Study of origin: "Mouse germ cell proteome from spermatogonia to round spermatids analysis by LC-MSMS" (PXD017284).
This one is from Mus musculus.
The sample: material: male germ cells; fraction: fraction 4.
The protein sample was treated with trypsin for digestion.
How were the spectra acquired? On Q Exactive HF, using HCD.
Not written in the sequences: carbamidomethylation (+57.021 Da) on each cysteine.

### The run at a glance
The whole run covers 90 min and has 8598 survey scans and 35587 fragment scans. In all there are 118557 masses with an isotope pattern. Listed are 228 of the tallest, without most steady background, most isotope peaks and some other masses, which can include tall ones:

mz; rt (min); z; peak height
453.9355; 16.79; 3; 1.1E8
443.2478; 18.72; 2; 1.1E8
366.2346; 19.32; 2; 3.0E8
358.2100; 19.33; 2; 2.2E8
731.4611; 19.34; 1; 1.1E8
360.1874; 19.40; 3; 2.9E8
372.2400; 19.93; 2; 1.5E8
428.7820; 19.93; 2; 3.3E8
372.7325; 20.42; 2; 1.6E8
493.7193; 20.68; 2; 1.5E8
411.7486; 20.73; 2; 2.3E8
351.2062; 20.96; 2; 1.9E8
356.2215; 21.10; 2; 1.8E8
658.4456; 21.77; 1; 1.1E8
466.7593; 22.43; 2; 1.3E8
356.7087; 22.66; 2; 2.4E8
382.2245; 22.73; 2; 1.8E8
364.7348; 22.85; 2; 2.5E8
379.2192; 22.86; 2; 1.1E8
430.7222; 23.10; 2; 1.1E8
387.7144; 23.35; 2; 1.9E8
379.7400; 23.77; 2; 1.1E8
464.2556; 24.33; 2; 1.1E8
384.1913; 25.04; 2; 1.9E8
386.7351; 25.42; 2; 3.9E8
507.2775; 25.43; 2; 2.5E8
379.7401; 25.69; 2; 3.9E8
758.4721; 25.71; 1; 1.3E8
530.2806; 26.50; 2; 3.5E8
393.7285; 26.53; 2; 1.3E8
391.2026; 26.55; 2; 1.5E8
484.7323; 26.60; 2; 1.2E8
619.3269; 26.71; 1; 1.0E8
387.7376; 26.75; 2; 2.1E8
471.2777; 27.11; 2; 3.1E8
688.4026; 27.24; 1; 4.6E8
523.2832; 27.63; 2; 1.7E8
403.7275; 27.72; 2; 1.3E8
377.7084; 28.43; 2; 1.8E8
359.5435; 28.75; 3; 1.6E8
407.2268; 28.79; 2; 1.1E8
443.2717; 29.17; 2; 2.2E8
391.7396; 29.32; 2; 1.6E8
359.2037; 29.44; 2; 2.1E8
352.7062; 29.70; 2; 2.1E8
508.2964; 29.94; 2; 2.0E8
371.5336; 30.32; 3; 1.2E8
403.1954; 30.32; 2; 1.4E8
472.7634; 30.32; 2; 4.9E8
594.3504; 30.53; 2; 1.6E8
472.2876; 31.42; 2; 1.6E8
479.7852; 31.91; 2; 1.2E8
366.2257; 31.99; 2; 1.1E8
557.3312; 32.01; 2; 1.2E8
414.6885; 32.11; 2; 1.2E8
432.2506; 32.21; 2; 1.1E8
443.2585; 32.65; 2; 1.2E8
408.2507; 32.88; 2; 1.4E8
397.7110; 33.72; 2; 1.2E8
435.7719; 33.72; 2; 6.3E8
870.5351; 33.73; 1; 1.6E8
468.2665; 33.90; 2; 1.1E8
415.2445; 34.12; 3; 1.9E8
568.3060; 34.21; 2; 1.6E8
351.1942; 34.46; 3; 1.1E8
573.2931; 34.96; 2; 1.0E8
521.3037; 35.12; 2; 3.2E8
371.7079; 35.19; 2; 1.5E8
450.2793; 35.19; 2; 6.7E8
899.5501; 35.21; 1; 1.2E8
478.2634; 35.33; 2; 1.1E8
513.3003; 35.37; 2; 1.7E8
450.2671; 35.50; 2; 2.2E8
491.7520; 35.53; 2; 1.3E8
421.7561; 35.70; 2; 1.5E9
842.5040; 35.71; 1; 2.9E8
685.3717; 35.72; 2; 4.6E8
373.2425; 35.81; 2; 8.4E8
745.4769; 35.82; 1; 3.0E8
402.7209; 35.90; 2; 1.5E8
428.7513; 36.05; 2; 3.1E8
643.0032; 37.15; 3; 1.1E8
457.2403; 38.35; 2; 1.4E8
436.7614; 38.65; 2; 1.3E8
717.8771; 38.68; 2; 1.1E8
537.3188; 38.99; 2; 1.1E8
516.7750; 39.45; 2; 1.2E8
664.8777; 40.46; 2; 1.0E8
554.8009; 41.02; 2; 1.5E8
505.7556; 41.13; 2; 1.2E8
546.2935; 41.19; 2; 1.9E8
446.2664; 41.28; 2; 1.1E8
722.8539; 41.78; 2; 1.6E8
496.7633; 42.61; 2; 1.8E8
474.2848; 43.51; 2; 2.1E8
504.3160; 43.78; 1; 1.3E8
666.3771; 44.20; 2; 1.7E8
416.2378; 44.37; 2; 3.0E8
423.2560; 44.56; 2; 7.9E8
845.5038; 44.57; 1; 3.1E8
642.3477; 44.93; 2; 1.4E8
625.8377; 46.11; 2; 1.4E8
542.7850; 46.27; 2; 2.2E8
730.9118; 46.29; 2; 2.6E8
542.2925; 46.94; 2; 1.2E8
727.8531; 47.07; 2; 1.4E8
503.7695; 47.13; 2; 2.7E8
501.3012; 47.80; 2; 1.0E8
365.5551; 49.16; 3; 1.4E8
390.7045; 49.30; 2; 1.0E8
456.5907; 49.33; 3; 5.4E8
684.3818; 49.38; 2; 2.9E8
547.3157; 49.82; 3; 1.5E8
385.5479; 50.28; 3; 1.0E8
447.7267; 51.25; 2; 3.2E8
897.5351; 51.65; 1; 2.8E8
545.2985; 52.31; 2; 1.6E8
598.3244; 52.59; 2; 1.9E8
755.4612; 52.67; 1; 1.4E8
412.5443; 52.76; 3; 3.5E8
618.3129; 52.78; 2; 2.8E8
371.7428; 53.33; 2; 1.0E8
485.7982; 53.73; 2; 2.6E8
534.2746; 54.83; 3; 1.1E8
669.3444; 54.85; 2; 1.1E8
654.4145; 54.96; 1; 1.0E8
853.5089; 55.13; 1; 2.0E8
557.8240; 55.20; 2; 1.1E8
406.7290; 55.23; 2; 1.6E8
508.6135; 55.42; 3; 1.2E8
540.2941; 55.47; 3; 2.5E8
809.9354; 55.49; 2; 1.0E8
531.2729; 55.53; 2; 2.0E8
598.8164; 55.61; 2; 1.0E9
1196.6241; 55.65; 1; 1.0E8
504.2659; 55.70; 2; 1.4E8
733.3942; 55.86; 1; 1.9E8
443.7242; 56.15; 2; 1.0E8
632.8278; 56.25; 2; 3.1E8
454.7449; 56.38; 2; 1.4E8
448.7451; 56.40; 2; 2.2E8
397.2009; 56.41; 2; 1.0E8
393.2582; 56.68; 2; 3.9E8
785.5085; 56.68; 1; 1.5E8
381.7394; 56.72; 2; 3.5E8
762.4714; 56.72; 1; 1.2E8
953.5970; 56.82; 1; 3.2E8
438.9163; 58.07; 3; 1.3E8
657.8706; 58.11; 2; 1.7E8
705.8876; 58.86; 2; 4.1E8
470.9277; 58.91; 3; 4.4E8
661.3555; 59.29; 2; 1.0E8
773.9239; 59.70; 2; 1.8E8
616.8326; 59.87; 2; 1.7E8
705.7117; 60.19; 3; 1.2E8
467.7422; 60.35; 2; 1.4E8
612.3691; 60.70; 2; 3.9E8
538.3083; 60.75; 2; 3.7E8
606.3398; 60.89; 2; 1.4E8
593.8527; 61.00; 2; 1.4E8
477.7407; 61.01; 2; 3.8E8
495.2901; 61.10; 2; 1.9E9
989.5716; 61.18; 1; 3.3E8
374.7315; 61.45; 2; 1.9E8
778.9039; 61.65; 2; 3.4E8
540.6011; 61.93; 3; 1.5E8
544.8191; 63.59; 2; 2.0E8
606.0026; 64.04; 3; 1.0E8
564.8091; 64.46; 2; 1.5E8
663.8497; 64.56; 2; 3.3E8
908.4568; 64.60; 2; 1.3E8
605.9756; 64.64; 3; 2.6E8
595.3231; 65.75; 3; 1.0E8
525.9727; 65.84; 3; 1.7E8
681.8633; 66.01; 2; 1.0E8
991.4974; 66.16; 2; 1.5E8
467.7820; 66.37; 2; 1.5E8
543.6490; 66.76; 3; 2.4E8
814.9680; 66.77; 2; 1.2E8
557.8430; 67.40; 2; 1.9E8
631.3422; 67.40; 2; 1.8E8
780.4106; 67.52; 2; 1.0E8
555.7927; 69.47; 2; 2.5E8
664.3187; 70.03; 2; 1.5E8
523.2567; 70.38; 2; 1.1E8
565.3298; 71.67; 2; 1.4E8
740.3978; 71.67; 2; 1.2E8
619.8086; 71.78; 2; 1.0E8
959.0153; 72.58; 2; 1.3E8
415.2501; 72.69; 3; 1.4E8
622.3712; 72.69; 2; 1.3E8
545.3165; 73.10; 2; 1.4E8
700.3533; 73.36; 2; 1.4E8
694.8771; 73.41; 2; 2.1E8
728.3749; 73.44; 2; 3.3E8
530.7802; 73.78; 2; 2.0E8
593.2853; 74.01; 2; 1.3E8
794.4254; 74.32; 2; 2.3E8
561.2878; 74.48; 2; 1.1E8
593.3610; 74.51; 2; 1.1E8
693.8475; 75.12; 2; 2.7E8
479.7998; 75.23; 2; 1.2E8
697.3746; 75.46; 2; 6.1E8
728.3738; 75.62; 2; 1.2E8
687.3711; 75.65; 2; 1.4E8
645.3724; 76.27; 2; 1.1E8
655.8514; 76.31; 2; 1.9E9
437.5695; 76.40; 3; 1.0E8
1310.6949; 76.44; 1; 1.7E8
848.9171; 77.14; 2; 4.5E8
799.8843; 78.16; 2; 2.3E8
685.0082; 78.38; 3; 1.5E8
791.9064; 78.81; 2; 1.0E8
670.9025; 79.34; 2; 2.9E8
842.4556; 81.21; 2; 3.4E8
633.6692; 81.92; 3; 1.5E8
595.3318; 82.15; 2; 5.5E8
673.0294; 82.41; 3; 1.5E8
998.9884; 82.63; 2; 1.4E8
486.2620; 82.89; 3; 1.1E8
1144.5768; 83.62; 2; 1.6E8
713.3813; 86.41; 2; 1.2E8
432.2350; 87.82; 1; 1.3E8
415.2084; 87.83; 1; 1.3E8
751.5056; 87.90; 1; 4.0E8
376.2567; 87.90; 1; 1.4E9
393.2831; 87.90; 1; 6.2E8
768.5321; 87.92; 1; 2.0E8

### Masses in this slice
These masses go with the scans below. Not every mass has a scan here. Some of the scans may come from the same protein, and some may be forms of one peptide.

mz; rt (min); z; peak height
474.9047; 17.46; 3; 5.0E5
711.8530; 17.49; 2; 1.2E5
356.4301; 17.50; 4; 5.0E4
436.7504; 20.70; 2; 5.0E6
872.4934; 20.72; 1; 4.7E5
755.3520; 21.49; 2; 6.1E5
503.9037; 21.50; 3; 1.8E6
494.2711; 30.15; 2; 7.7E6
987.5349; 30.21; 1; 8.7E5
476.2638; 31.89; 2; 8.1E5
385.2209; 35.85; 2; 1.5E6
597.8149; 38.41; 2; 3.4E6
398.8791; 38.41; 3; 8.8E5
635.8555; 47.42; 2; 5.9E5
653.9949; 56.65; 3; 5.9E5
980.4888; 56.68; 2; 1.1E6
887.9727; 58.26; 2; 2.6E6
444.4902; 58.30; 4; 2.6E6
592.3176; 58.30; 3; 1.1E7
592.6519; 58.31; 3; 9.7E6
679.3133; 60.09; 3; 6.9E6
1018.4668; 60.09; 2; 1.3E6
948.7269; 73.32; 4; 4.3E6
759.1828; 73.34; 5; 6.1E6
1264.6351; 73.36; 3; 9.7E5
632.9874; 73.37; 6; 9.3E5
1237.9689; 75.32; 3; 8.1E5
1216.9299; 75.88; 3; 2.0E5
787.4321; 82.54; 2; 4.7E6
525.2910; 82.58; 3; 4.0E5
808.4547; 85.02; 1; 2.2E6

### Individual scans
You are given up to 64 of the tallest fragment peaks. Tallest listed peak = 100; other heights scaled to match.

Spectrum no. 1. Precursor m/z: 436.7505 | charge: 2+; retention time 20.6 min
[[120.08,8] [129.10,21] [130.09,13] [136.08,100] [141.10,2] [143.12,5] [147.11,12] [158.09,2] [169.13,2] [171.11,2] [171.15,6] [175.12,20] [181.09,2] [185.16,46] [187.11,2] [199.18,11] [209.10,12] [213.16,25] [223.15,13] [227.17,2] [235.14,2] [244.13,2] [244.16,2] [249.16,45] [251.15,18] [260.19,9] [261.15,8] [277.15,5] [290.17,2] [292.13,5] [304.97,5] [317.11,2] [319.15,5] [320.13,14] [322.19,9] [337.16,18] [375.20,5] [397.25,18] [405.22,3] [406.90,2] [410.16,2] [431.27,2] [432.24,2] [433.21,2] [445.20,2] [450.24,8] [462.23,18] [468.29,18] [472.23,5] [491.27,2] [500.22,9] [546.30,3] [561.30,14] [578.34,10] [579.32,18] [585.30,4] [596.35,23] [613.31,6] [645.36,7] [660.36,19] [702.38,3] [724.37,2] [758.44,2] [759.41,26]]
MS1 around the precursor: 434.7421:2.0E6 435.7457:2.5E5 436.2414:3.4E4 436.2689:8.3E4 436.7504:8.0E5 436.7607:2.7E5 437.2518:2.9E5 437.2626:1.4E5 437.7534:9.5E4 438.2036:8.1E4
First choice: LYQAHLK 0.99
From: NACHT, LRR and PYD domains-containing protein 4C (Nlrp4c, Q3TKR3)
Assigned peaks:
- 147.11: y1 +K
- 260.19: y2 +L
- 397.25: y3 +H
- 468.29: y4 +A
- 596.35: y5 +Q
- 759.41: y6 +Y
- 277.15: b2 +LY
- 405.22: b3 +Q
- 613.31: b5 +AH
- 129.10: y1-H2O
- 130.09: y1-NH3
- 579.32: y5-NH3
- 290.17: y5-NH3^2
- 249.16: a2
- 209.10: internal AH
- 223.15: internal HL-CO
- 251.15: internal HL
- 292.13: internal YQ
- 322.19: internal AHL
- 337.16: internal QAH
- 450.24: internal QAHL
- 136.08: imm(Y)

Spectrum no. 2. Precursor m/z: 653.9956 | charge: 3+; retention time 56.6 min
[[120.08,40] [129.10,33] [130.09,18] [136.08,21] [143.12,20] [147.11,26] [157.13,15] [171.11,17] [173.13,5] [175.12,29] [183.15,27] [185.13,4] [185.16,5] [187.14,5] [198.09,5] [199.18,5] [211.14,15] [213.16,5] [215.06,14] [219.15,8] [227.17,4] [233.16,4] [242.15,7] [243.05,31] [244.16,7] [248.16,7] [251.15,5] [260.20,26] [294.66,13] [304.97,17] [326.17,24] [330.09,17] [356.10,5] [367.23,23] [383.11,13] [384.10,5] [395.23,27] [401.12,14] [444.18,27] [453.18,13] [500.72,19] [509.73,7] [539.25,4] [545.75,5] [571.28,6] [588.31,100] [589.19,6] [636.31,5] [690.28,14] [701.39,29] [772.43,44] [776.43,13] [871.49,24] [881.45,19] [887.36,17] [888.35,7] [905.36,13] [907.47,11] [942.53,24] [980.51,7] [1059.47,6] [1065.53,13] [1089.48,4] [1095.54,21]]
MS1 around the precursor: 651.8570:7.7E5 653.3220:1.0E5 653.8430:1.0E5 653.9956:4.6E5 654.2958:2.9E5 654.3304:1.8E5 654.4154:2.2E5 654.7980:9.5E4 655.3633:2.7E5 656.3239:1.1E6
First choice: M[+15.9949]PSESAAQSLAVALPSQTR 0.90
From: Pleiotropic regulator 1 (Plrg1, Q922V4)
Assigned peaks:
- 175.12: y1 +R
- 588.31: y5
- 294.66: y5^2
- 701.39: y6 +L
- 772.43: y7 +A
- 871.49: y8 +V
- 942.53: y9 +A
- 690.28: b7
- 905.36: b9 +QS
- 1089.48: b11 +LA
- 571.28: y5-NH3
- 887.36: b9-H2O
- 888.35: b9-NH3
- 242.15: internal AVA

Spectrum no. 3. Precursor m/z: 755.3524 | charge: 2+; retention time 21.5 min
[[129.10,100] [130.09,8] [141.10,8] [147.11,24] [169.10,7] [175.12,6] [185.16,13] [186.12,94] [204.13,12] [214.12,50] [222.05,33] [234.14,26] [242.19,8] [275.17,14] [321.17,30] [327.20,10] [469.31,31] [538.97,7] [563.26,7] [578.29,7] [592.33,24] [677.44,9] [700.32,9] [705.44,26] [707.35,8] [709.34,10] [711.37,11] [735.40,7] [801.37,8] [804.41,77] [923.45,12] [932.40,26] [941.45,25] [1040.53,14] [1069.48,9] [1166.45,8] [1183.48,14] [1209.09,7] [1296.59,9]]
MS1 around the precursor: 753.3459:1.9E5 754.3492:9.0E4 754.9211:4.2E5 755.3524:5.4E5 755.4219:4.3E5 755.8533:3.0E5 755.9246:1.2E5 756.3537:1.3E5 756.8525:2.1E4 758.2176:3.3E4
First choice: NVLNHMTHCQAGK 0.99
From: Histone lysine acetyltransferase CREBBP (Crebbp, P45481)
Assigned peaks:
- 147.11: y1 +K
- 204.13: y2 +G
- 275.17: y3 +A
- 563.26: y5 +CQ
- 700.32: y6 +H
- 801.37: y7 +T
- 932.40: y8 +M
- 1069.48: y9 +H
- 1296.59: y11 +LN
- 214.12: b2 +NV
- 327.20: b3 +L
- 709.34: b6 +NHM
- 129.10: y1-H2O
- 130.09: y1-NH3
- 186.12: a2
Probable co-eluting peptide: VLKQVHPDTGISSK, 2+, precursor 754.92. Ions: y2 234.14, y3 321.17, b4 469.31, y6 592.33, b6 705.44, y7 707.35, y8 804.41, y10 1040.53

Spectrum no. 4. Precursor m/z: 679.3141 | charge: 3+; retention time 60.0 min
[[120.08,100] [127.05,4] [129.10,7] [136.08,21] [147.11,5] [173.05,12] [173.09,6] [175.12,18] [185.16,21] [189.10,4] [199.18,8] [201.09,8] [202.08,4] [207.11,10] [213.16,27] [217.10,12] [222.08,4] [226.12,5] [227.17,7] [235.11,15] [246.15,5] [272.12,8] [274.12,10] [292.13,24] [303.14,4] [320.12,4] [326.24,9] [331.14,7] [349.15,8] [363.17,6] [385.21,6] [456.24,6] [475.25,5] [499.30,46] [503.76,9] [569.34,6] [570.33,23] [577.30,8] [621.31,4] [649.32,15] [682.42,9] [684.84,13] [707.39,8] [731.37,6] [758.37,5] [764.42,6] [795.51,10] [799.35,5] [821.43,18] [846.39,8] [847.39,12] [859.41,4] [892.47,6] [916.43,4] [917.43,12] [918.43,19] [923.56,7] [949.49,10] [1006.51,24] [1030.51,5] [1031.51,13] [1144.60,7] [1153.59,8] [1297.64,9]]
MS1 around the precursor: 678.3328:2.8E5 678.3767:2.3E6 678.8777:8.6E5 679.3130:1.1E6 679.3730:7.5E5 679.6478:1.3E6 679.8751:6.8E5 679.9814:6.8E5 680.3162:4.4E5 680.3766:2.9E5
First choice: GN[+0.9840]FGGSFAGSFGGAGGHAPGVAR 0.98
From: Heterogeneous nuclear ribonucleoprotein M (Hnrnpm, Q9D0E1)
Assigned peaks:
- 175.12: y1 +R
- 246.15: y2 +A
- 499.30: y5 +PGV
- 570.33: y6 +A
- 707.39: y7 +H
- 764.42: y8 +G
- 821.43: y9 +G
- 892.47: y10 +A
- 949.49: y11 +G
- 475.25: y11^2
- 1006.51: y12 +G
- 503.76: y12^2
- 1153.59: y13 +F
- 577.30: y13^2
- 1297.64: y15 +GS
- 649.32: y15^2
- 684.84: y16^2 +A
- 758.37: y17^2 +F
- 173.05: b2 +GN[+0.9840]
- 320.12: b3 +F
- 385.21: y4-NH3
- 292.13: a3
- 202.08: internal GGS
- 207.11: internal SF-CO
- 217.10: internal SF-H2O
- 226.12: internal APG
- 235.11: internal SF
- 349.15: internal FGGS
- 363.17: internal GSFA
- 120.08: imm(F)

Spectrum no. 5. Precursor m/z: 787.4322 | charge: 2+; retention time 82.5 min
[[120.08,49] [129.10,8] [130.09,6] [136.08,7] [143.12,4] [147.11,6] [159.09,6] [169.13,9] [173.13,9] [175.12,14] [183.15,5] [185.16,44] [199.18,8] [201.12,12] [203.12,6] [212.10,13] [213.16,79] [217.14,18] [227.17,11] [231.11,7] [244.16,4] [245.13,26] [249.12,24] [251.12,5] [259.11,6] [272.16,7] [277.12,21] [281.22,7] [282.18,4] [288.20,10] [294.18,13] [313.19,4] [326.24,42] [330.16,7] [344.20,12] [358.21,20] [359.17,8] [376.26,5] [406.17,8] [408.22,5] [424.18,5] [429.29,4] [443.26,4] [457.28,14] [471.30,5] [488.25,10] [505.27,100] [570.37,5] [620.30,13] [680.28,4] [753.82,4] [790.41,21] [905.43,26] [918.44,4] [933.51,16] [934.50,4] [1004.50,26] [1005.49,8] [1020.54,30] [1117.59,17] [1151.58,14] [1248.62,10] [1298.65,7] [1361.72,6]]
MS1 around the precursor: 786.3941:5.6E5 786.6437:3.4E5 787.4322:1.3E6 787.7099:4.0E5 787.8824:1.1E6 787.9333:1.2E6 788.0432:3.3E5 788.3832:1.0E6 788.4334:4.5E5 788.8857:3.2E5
First choice: VLLMLVDGIDPNFK 0.99
From: Histone-lysine N-methyltransferase EHMT1 (Ehmt1, Q5DW34)
Assigned peaks:
- 147.11: y1 +K
- 294.18: y2 +F
- 408.22: y3 +N
- 505.27: y4 +P
- 620.30: y5 +D
- 790.41: y7 +GI
- 905.43: y8 +D
- 1004.50: y9 +V
- 1117.59: y10 +L
- 1248.62: y11 +M
- 1361.72: y12 +L
- 213.16: b2 +VL
- 326.24: b3 +L
- 457.28: b4 +M
- 570.37: b5 +L
- 129.10: y1-H2O
- 130.09: y1-NH3
- 488.25: y4-NH3
- 185.16: a2
- 429.29: a4
- 199.18: internal LL-CO
- 212.10: internal PN
- 217.14: internal LM-CO
- 227.17: internal LL
- 245.13: internal LM
- 344.20: internal MLV
- 358.21: internal LLM
- 359.17: internal PNF
- 471.30: internal LLML
- 120.08: imm(F)

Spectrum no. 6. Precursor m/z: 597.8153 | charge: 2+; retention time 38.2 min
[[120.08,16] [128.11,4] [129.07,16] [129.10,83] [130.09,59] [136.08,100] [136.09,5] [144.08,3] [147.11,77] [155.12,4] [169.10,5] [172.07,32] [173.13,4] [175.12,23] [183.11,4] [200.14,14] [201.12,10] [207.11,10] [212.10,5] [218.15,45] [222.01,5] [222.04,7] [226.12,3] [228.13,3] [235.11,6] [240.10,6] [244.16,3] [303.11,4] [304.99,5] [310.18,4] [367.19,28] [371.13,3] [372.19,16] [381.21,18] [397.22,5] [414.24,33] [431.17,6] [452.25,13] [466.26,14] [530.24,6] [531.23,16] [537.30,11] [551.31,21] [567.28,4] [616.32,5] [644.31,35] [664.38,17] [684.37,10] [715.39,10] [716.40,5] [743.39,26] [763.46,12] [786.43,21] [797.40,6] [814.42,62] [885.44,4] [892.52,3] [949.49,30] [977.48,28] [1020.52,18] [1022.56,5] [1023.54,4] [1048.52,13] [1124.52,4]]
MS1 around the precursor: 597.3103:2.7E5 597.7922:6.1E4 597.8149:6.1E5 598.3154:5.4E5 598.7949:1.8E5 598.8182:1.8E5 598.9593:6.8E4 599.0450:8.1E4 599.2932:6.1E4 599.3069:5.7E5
First choice: RMENLVAYAK 0.99
From: Histone lysine acetyltransferase CREBBP (Crebbp, P45481)
Assigned peaks:
- 147.11: y1 +K
- 218.15: y2 +A
- 381.21: y3 +Y
- 452.25: y4 +A
- 531.23: b4
- 644.31: b5 +L
- 743.39: b6 +V
- 372.19: b6^2
- 814.42: b7 +A
- 977.48: b8 +Y
- 1048.52: b9 +A
- 129.10: y1-H2O
- 130.09: y1-NH3
- 200.14: y2-H2O
- 201.12: y2-NH3
- 1020.52: y9-H2O
- 797.40: b7-NH3
- 616.32: a5
- 715.39: a6
- 786.43: a7
- 949.49: a8
- 207.11: internal AY-CO
- 228.13: internal NL
- 235.11: internal AY
- 136.08: imm(Y)

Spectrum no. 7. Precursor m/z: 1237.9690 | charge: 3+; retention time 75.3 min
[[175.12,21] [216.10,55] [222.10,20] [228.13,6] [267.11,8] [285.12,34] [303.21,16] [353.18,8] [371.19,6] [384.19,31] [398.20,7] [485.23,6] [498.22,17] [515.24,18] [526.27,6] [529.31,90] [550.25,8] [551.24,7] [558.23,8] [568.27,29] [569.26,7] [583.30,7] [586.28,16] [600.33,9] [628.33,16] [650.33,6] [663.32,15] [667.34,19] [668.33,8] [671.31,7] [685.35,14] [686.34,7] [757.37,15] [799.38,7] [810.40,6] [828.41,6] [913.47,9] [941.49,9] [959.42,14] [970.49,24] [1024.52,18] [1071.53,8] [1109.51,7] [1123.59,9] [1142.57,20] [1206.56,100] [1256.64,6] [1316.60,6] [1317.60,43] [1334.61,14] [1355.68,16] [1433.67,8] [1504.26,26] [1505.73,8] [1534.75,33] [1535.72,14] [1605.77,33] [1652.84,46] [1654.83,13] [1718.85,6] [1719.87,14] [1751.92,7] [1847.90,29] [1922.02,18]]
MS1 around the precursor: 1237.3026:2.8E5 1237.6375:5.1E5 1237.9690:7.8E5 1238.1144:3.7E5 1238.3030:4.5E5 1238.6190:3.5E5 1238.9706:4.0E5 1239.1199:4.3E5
First choice: NTSVTTVPNMSQLQTSVGIVPTQAIATGPTADPEKR via the M+2 peak 0.90
From: Histone lysine acetyltransferase CREBBP (Crebbp, P45481)
Assigned peaks:
- 175.12: y1 +R
- 303.21: y2 +K
- 529.31: y4 +PE
- 913.47: y8
- 970.49: y9 +G
- 1071.53: y10 +T
- 1142.57: y11 +A
- 628.33: y12^2 +I
- 1652.84: y16
- 1751.92: y17 +V
- 1922.02: y19 +GI
- 1504.26: y29^2
- 1654.83: y32^2 +TTV
- 216.10: b2 +NT
- 799.38: y7-NH3
- 285.12: b3-H2O
- 384.19: b4-H2O
- 485.23: b5-H2O
- 586.28: b6-H2O
- 685.35: b7-H2O
- 686.34: b7-NH3
- 398.20: internal PTQA

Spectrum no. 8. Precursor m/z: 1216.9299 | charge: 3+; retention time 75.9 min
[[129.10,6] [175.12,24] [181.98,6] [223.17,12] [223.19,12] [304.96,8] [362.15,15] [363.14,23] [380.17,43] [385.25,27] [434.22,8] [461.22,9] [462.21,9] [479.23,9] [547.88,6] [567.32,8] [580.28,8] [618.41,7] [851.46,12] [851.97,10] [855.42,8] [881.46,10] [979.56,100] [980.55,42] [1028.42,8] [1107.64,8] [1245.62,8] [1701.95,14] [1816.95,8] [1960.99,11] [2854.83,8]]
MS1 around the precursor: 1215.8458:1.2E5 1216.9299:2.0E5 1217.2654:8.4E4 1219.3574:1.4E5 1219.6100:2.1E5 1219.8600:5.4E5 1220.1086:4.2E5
First choice: QNHVTADDFMQTSVIGSN[+0.9840]GYFLNKPALQGQPLR via the M+1 peak 0.85
From: Histone-lysine N-methyltransferase EHMT1 (Ehmt1, Q5DW34)
Assigned peaks:
- 175.12: y1 +R
- 385.25: y3 +PL
- 979.56: y9
- 1107.64: y10 +K
- 1701.95: y15
- 851.46: y15^2
- 1816.95: y16 +N[+0.9840]
- 1960.99: y18 +GS
- 380.17: b3 +QNH
- 479.23: b4 +V
- 580.28: b5 +T
- 1028.42: b9
- 362.15: b3-H2O
- 363.14: b3-NH3
- 461.22: b4-H2O
- 462.21: b4-NH3

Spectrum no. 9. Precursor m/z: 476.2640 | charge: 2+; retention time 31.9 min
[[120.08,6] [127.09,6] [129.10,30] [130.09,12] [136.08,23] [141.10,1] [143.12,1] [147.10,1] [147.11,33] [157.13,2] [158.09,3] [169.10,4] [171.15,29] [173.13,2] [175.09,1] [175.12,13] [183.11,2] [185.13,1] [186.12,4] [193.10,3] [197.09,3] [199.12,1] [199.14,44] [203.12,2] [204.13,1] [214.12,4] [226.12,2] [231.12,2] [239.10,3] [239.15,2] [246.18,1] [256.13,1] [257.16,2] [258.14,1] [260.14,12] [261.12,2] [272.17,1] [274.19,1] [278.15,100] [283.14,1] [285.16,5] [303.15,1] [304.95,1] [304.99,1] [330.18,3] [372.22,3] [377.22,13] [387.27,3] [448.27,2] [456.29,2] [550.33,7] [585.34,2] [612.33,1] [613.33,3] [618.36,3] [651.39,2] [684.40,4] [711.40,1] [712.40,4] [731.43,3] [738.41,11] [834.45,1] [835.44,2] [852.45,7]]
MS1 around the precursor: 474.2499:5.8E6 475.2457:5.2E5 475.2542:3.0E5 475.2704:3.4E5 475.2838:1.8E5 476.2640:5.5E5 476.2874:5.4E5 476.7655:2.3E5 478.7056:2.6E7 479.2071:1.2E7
First choice: VNSTYLVR 0.99
From: Guanine nucleotide exchange factor VAV3 (Vav3, Q9R0C8)
Assigned peaks:
- 175.12: y1 +R
- 274.19: y2 +V
- 387.27: y3 +L
- 550.33: y4 +Y
- 651.39: y5 +T
- 738.41: y6 +S
- 852.45: y7 +N
- 214.12: b2 +VN
- 158.09: y1-NH3
- 257.16: y2-NH3
- 834.45: y7-H2O
- 835.44: y7-NH3
- 197.09: b2-NH3
- 283.14: b3-H2O
- 186.12: a2
- 136.08: imm(Y)

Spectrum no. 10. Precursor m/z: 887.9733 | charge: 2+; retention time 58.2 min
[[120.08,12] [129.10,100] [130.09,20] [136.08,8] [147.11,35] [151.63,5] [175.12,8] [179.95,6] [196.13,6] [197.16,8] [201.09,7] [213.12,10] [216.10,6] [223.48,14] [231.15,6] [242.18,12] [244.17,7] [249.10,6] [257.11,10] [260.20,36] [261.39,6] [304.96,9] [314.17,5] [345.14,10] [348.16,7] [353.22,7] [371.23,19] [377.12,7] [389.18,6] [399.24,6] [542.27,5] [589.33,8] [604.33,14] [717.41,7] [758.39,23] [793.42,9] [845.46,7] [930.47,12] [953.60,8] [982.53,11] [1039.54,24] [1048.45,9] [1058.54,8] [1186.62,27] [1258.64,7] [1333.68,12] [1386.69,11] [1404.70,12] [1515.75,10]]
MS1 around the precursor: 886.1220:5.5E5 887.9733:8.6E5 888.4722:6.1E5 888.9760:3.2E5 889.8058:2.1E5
First choice: KLEAFFGHQLSQEIK 0.99
From: NACHT, LRR and PYD domains-containing protein 4C (Nlrp4c, Q3TKR3) (or a close relative)
Assigned peaks:
- 147.11: y1 +K
- 260.20: y2 +I
- 604.33: y5 +SQE
- 717.41: y6 +L
- 845.46: y7 +Q
- 982.53: y8 +H
- 1039.54: y9 +G
- 1186.62: y10 +F
- 1333.68: y11 +F
- 1404.70: y12 +A
- 242.18: b2 +KL
- 371.23: b3 +E
- 589.33: b5 +AF
- 793.42: b7 +FG
- 930.47: b8 +H
- 1058.54: b9 +Q
- 1258.64: b11 +LS
- 1386.69: b12 +Q
- 1515.75: b13 +E
- 758.39: b13^2
- 129.10: y1-H2O
- 130.09: y1-NH3
- 353.22: b3-H2O
- 201.09: internal EA
- 216.10: internal SQ
- 345.14: internal SQE
- 120.08: imm(F)

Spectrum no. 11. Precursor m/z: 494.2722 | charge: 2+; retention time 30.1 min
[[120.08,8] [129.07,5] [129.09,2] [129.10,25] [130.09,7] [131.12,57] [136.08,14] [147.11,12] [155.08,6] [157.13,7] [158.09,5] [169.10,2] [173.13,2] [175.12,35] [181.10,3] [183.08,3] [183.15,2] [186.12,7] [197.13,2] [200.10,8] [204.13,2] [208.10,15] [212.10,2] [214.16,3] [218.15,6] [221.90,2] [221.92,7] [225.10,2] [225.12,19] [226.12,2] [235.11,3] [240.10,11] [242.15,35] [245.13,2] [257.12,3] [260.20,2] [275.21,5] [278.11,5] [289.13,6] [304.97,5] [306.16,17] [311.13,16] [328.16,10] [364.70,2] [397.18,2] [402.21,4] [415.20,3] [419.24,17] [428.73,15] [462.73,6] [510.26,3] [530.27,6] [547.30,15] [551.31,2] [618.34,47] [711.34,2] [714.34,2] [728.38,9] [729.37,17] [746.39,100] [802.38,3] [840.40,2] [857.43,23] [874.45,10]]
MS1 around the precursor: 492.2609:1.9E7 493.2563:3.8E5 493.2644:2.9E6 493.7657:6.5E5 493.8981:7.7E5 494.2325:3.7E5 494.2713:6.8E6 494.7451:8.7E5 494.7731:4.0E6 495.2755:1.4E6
First choice: LQQAQLMR 0.98
From: Histone lysine acetyltransferase CREBBP (Crebbp, P45481)
Assigned peaks:
- 175.12: y1 +R
- 306.16: y2 +M
- 419.24: y3 +L
- 547.30: y4 +Q
- 618.34: y5 +A
- 746.39: y6 +Q
- 874.45: y7 +Q
- 242.15: b2 +LQ
- 158.09: y1-NH3
- 289.13: y2-NH3
- 402.21: y3-NH3
- 530.27: y4-NH3
- 729.37: y6-NH3
- 857.43: y7-NH3
- 225.12: b2-NH3
- 214.16: a2
- 200.10: internal QA
- 245.13: internal LM
- 257.12: internal QQ
- 328.16: internal QQA

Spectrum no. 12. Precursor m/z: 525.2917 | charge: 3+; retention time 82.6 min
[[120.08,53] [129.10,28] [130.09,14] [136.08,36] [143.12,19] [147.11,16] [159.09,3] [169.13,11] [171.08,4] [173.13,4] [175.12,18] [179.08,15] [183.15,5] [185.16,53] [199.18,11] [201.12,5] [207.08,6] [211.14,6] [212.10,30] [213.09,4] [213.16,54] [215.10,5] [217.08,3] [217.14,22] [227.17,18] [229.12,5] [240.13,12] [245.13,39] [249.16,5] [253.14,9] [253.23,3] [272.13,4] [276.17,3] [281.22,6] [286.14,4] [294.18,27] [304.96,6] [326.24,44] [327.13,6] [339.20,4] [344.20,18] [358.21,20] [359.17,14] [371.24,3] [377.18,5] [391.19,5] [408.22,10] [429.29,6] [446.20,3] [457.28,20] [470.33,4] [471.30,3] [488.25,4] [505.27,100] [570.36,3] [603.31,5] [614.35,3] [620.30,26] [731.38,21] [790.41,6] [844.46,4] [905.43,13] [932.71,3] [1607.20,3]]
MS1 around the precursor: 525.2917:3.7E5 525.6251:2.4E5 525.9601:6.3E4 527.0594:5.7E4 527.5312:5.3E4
Same neutral mass as scan 5, in a different charge state and at about the same time. Shared peaks include that scan's b5, y1, y2, y3, y4, y5, y7 and y8.
First choice: VLLMLVDGIDPNFK 0.99
From: Histone-lysine N-methyltransferase EHMT1 (Ehmt1, Q5DW34)
Assigned peaks:
- 147.11: y1 +K
- 294.18: y2 +F
- 408.22: y3 +N
- 505.27: y4 +P
- 253.14: y4^2
- 620.30: y5 +D
- 790.41: y7 +GI
- 905.43: y8 +D
- 213.16: b2 +VL
- 326.24: b3 +L
- 457.28: b4 +M
- 570.36: b5 +L
- 129.10: y1-H2O
- 130.09: y1-NH3
- 276.17: y2-H2O
- 391.19: y3-NH3
- 488.25: y4-NH3
- 185.16: a2
- 429.29: a4
- 199.18: internal LL-CO
- 201.12: internal ID-CO
- 212.10: internal PN
- 213.09: internal DP
- 215.10: internal VD
- 217.14: internal LM-CO
- 227.17: internal LL
- 229.12: internal ID
- 245.13: internal LM
- 286.14: internal DGI
- 327.13: internal DPN
- 344.20: internal MLV
- 358.21: internal LLM
- 359.17: internal PNF
- 471.30: internal LLML
- 120.08: imm(F)

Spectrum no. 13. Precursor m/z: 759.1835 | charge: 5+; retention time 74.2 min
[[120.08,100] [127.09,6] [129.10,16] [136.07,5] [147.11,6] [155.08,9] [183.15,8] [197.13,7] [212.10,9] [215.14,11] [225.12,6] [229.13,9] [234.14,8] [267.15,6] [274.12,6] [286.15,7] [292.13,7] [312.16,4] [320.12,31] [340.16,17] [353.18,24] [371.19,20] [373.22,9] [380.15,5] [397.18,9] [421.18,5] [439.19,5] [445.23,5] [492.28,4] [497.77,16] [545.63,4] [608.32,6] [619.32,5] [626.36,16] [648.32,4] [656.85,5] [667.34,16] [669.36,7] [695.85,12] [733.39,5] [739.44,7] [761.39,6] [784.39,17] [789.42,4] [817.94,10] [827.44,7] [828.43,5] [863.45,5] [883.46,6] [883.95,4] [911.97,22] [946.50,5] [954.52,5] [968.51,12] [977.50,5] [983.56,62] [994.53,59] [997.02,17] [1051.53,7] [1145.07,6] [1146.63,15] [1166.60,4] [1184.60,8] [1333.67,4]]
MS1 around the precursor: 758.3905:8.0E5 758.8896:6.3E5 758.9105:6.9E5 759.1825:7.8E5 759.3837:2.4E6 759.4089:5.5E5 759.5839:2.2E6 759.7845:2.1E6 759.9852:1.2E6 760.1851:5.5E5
First choice: GDFFPPERPQQLPHGLGGIGMGLGPGGQPIDANHLSK 0.90
From: Heterogeneous nuclear ribonucleoprotein M (Hnrnpm, Q9D0E1)
Assigned peaks:
- 147.11: y1 +K
- 234.14: y2 +S
- 669.36: y6
- 784.39: y7 +D
- 994.53: y9 +PI
- 497.77: y9^2
- 1333.67: y13
- 667.34: y13^2
- 445.23: y13^3
- 695.85: y14^2 +G
- 320.12: b3 +GDF
- 1145.07: b22^2
- 129.10: y1-H2O
- 977.50: y9-NH3
- 292.13: a3
- 212.10: internal GPG
- 340.16: internal PGGQ
- 608.32: internal PERPQ
- 120.08: imm(F)

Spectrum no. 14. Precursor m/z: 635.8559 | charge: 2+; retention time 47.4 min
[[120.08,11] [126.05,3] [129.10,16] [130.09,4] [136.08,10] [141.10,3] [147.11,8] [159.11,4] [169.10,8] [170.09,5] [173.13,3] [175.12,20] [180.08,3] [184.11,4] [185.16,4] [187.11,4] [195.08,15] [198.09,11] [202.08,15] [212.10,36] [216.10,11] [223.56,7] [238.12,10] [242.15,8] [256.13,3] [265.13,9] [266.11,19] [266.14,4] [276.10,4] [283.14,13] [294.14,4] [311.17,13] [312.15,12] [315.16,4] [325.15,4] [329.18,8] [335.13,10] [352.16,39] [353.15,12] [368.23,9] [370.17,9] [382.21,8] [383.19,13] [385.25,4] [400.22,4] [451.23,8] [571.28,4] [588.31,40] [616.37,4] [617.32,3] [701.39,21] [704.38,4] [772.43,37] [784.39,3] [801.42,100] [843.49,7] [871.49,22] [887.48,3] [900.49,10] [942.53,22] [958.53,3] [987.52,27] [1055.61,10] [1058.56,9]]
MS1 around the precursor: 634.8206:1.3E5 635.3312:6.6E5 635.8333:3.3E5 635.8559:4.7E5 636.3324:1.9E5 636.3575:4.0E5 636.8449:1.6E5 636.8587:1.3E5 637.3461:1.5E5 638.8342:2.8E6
Relative to scan 2, the neutral mass is about 689.27 Da lighter. The peaks in common include that scan's y1, y5, y6, y7, y8 and y9. Moved by the same mass: scan 2's b9 to 216.10 (b2 here), b11 to 400.22 (b4 here).
First choice: QSLAVALPSQTR 0.99
From: Pleiotropic regulator 1 (Plrg1, Q922V4)
Assigned peaks:
- 175.12: y1 +R
- 588.31: y5
- 701.39: y6 +L
- 772.43: y7 +A
- 871.49: y8 +V
- 942.53: y9 +A
- 1055.61: y10 +L
- 216.10: b2 +QS
- 329.18: b3 +L
- 400.22: b4 +A
- 571.28: y5-NH3
- 198.09: b2-H2O
- 311.17: b3-H2O
- 312.15: b3-NH3
- 382.21: b4-H2O
- 383.19: b4-NH3
- 242.15: internal AVA

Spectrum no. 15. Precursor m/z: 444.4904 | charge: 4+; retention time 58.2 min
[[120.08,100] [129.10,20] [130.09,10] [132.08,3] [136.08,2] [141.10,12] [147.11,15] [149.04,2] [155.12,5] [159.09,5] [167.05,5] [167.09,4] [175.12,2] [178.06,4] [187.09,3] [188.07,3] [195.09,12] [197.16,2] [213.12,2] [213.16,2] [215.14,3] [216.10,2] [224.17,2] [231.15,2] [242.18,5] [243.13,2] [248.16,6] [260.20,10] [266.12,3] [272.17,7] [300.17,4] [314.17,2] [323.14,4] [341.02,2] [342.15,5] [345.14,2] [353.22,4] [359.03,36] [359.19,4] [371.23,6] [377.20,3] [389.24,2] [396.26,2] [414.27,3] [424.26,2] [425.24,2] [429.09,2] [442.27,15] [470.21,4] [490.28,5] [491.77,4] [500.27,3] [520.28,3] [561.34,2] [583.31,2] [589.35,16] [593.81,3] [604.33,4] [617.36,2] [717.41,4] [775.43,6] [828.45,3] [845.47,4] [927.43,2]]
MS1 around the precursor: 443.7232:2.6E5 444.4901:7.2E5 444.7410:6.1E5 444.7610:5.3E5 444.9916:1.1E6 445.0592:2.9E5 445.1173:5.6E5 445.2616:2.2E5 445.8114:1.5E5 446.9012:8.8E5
The same neutral mass as scan 10, at another charge and at about the same time. Shared peaks include that scan's b2, b3, y1, y2, y5, y6 and y7.
First choice: KLEAFFGHQLSQEIK 0.99
From: NACHT, LRR and PYD domains-containing protein 4C (Nlrp4c, Q3TKR3) (or a close relative)
Assigned peaks:
- 147.11: y1 +K
- 260.20: y2 +I
- 389.24: y3 +E
- 604.33: y5 +SQ
- 717.41: y6 +L
- 845.47: y7 +Q
- 491.77: y8^2 +H
- 520.28: y9^2 +G
- 593.81: y10^2 +F
- 242.18: b2 +KL
- 371.23: b3 +E
- 442.27: b4 +A
- 129.10: y1-H2O
- 130.09: y1-NH3
- 500.27: y4-NH3
- 828.45: y7-NH3
- 224.17: b2-H2O
- 353.22: b3-H2O
- 424.26: b4-H2O
- 425.24: b4-NH3
- 213.12: b4-NH3^2
- 414.27: a4
- 167.09: internal GH-CO
- 195.09: internal GH
- 215.14: internal LE-CO
- 216.10: internal SQ
- 243.13: internal LE
- 266.12: internal HQ
- 314.17: internal LEA
- 323.14: internal GHQ
- 342.15: internal FGH
- 345.14: internal SQE
- 470.21: internal FGHQ
- 120.08: imm(F)

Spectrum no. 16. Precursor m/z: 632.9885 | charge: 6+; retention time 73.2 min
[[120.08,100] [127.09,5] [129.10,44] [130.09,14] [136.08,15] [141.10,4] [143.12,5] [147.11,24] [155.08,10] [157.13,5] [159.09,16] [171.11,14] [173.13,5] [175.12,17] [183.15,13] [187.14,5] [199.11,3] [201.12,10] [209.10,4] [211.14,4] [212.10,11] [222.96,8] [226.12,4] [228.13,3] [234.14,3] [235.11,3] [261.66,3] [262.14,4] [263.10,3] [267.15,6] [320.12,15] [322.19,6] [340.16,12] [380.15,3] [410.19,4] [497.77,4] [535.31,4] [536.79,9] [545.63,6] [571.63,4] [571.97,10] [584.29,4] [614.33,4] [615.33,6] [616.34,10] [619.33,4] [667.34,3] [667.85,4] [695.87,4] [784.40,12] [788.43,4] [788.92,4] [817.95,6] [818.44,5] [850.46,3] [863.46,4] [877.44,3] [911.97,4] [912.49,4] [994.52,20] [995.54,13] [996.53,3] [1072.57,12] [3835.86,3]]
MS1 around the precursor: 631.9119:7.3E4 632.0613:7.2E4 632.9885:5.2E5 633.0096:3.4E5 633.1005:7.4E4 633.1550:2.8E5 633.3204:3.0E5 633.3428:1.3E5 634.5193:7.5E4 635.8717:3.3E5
First choice: GDFFPPERPQQLPHGLGGIGMGLGPGGQPIDANHLSK via the M+1 peak 0.60
From: Heterogeneous nuclear ribonucleoprotein M (Hnrnpm, Q9D0E1), if the peptide is right
Assigned peaks:
- 147.11: y1 +K
- 234.14: y2 +S
- 784.40: y7
- 262.14: y7^3
- 994.52: y9 +PI
- 497.77: y9^2
- 667.34: y13^2
- 695.87: y14^2 +G
- 320.12: b3 +GDF
- 129.10: y1-H2O
- 130.09: y1-NH3
- 212.10: internal GPG
- 228.13: internal GLG
- 340.16: internal PGGQ
- 120.08: imm(F)

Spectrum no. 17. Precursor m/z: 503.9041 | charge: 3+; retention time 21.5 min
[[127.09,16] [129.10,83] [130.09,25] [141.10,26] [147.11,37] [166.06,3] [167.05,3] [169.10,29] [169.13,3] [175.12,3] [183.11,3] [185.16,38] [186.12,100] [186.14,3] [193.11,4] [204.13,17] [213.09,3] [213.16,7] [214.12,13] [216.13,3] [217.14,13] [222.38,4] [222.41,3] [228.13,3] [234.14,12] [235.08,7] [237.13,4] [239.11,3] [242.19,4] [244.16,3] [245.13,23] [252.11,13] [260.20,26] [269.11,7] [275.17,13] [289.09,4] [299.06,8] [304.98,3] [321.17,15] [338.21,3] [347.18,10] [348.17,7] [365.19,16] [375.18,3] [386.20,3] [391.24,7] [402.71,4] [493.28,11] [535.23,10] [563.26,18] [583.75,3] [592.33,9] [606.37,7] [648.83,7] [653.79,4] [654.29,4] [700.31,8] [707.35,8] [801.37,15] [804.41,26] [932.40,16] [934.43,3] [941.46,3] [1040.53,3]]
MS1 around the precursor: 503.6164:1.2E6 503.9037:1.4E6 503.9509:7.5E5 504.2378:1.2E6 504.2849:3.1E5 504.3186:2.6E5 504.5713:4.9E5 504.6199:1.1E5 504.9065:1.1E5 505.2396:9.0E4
The same neutral mass as scan 3, in a different charge state and at about the same time. The peaks in common include scan 3's b2, y1, y2, y3, y5, y6, y7 and y8.
First choice: NVLNHMTHCQAGK 0.99
From: Histone lysine acetyltransferase CREBBP (Crebbp, P45481)
Assigned peaks:
- 147.11: y1 +K
- 204.13: y2 +G
- 275.17: y3 +A
- 563.26: y5 +CQ
- 700.31: y6 +H
- 801.37: y7 +T
- 932.40: y8 +M
- 535.23: y9^2 +H
- 214.12: b2 +NV
- 653.79: b11^2
- 129.10: y1-H2O
- 130.09: y1-NH3
- 386.20: y4-NH3
- 583.75: y10-NH3^2
- 186.12: a2
- 365.19: internal LNH
Probable co-eluting peptide: VLKQVHPDTGISSK, 3+, precursor 503.62. Ions: b2 213.16, y2 234.14, y3 321.17, y6 592.33, y7 707.35, y8 804.41, y9 941.46, y10 1040.53

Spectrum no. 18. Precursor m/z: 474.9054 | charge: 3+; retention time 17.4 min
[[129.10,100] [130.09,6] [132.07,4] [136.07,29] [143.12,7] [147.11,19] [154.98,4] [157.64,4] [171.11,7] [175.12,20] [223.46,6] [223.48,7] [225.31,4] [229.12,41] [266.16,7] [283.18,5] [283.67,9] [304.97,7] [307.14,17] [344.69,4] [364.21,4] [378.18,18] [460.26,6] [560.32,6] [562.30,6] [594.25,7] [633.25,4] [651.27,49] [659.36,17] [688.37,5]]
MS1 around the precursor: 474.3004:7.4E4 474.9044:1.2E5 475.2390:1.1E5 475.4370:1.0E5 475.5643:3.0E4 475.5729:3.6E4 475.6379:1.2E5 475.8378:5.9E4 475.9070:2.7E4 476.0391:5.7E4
First choice: KKPSSMLGSEACK 0.99
From: Histone-lysine N-methyltransferase EHMT1 (Ehmt1, Q5DW34)
Assigned peaks:
- 147.11: y1 +K
- 307.14: y2 +C
- 378.18: y3 +A
- 594.25: y5 +SE
- 651.27: y6 +G
- 129.10: b2^2 +KK
- 659.36: b6
- 130.09: y1-NH3
- 633.25: y6-H2O
- 143.12: internal LG-CO
- 171.11: internal LG

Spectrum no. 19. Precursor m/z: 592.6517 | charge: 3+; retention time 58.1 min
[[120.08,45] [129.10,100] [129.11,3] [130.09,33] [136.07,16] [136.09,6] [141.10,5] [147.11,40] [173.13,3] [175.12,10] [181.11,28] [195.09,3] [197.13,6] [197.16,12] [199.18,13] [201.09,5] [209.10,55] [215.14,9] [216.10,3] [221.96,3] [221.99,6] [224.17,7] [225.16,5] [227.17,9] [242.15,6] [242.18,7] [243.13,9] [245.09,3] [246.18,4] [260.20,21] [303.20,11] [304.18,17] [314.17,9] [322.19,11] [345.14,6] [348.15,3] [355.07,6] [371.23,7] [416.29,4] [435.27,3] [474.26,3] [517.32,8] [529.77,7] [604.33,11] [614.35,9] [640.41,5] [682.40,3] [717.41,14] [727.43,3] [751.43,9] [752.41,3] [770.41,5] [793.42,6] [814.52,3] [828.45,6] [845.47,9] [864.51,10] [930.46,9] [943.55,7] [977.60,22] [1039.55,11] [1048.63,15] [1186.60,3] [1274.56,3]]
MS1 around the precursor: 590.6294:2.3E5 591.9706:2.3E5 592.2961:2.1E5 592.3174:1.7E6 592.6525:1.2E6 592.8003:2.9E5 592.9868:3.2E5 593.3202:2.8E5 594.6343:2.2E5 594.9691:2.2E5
First choice: KLEAFFGHQLSQEIK via the M+1 peak 0.99
From: NACHT, LRR and PYD domains-containing protein 4C (Nlrp4c, Q3TKR3) (or a close relative)
Assigned peaks:
- 147.11: y1 +K
- 260.20: y2 +I
- 604.33: y5 +SQE
- 717.41: y6 +L
- 845.47: y7 +Q
- 1039.55: y9 +GH
- 242.18: b2 +KL
- 371.23: b3 +E
- 793.42: b7
- 529.77: b9^2 +HQ
- 129.10: y1-H2O
- 130.09: y1-NH3
- 828.45: y7-NH3
- 224.17: b2-H2O
- 225.16: b2-NH3
- 314.17: internal LEA
- 345.14: internal SQE
- 348.15: internal EAF
- 120.08: imm(F)

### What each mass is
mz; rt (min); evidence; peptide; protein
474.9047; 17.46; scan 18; KKPSSMLGSEACK; Ehmt1
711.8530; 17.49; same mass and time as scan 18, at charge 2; KKPSSMLGSEACK; Ehmt1
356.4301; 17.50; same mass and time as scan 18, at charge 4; KKPSSMLGSEACK; Ehmt1
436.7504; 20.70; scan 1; LYQAHLK; Nlrp4c
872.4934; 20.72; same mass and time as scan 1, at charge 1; LYQAHLK; Nlrp4c
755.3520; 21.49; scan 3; NVLNHMTHCQAGK; Crebbp
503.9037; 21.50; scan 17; NVLNHMTHCQAGK; Crebbp
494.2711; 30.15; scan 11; LQQAQLMR; Crebbp
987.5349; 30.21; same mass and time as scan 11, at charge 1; LQQAQLMR; Crebbp
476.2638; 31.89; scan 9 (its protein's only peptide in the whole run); VNSTYLVR; Vav3 (rests on one peptide)
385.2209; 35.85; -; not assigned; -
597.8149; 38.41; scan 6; RMENLVAYAK; Crebbp
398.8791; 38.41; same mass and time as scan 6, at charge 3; RMENLVAYAK; Crebbp
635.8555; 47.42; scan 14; QSLAVALPSQTR; Plrg1
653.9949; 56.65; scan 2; M[+15.9949]PSESAAQSLAVALPSQTR; Plrg1
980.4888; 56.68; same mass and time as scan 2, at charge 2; M[+15.9949]PSESAAQSLAVALPSQTR; Plrg1
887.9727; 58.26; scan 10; KLEAFFGHQLSQEIK; Nlrp4c (or a close relative)
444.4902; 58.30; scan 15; KLEAFFGHQLSQEIK; Nlrp4c (or a close relative)
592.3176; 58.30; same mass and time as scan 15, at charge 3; KLEAFFGHQLSQEIK; Nlrp4c (or a close relative)
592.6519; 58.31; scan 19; KLEAFFGHQLSQEIK via the M+1 peak; Nlrp4c (or a close relative)
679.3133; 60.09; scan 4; GN[+0.9840]FGGSFAGSFGGAGGHAPGVAR; Hnrnpm
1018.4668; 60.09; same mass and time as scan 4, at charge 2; GN[+0.9840]FGGSFAGSFGGAGGHAPGVAR; Hnrnpm
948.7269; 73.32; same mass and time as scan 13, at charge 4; GDFFPPERPQQLPHGLGGIGMGLGPGGQPIDANHLSK; Hnrnpm
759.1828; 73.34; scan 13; GDFFPPERPQQLPHGLGGIGMGLGPGGQPIDANHLSK; Hnrnpm
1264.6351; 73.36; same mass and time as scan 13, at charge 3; GDFFPPERPQQLPHGLGGIGMGLGPGGQPIDANHLSK; Hnrnpm
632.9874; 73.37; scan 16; GDFFPPERPQQLPHGLGGIGMGLGPGGQPIDANHLSK via the M+1 peak (uncertain); Hnrnpm, if the peptide is right
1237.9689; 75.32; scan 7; NTSVTTVPNMSQLQTSVGIVPTQAIATGPTADPEKR via the M+2 peak; Crebbp
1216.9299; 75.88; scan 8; QNHVTADDFMQTSVIGSN[+0.9840]GYFLNKPALQGQPLR via the M+1 peak; Ehmt1
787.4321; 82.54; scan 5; VLLMLVDGIDPNFK; Ehmt1
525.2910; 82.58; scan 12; VLLMLVDGIDPNFK; Ehmt1
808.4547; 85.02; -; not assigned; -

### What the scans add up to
- Scans 1, 10, 15 and 19: 2 peptides of NACHT, LRR and PYD domains-containing protein 4C (Nlrp4c, Q3TKR3). These scans cover residues 97-103 and 512-526 of its 982 residues. 1 of the peptides could also come from a close relative.
- Scans 2 and 14: 2 peptides of Pleiotropic regulator 1 (Plrg1, Q922V4). These scans cover residues 117-135 of its 513 residues.
- Scans 3, 6, 7, 11 and 17: 4 peptides of Histone lysine acetyltransferase CREBBP (Crebbp, P45481). These scans cover residues 315-350, 389-401, 624-633 and 1860-1867 of its 2441 residues.
- Scans 4 and 13: 2 peptides of Heterogeneous nuclear ribonucleoprotein M (Hnrnpm, Q9D0E1). These scans cover residues 285-321 and 627-649 of its 729 residues. Scan 16 may belong here too.
- Scans 5, 8, 12 and 18: 3 peptides of Histone-lysine N-methyltransferase EHMT1 (Ehmt1, Q5DW34). These scans cover residues 107-139, 448-460 and 752-765 of its 1296 residues.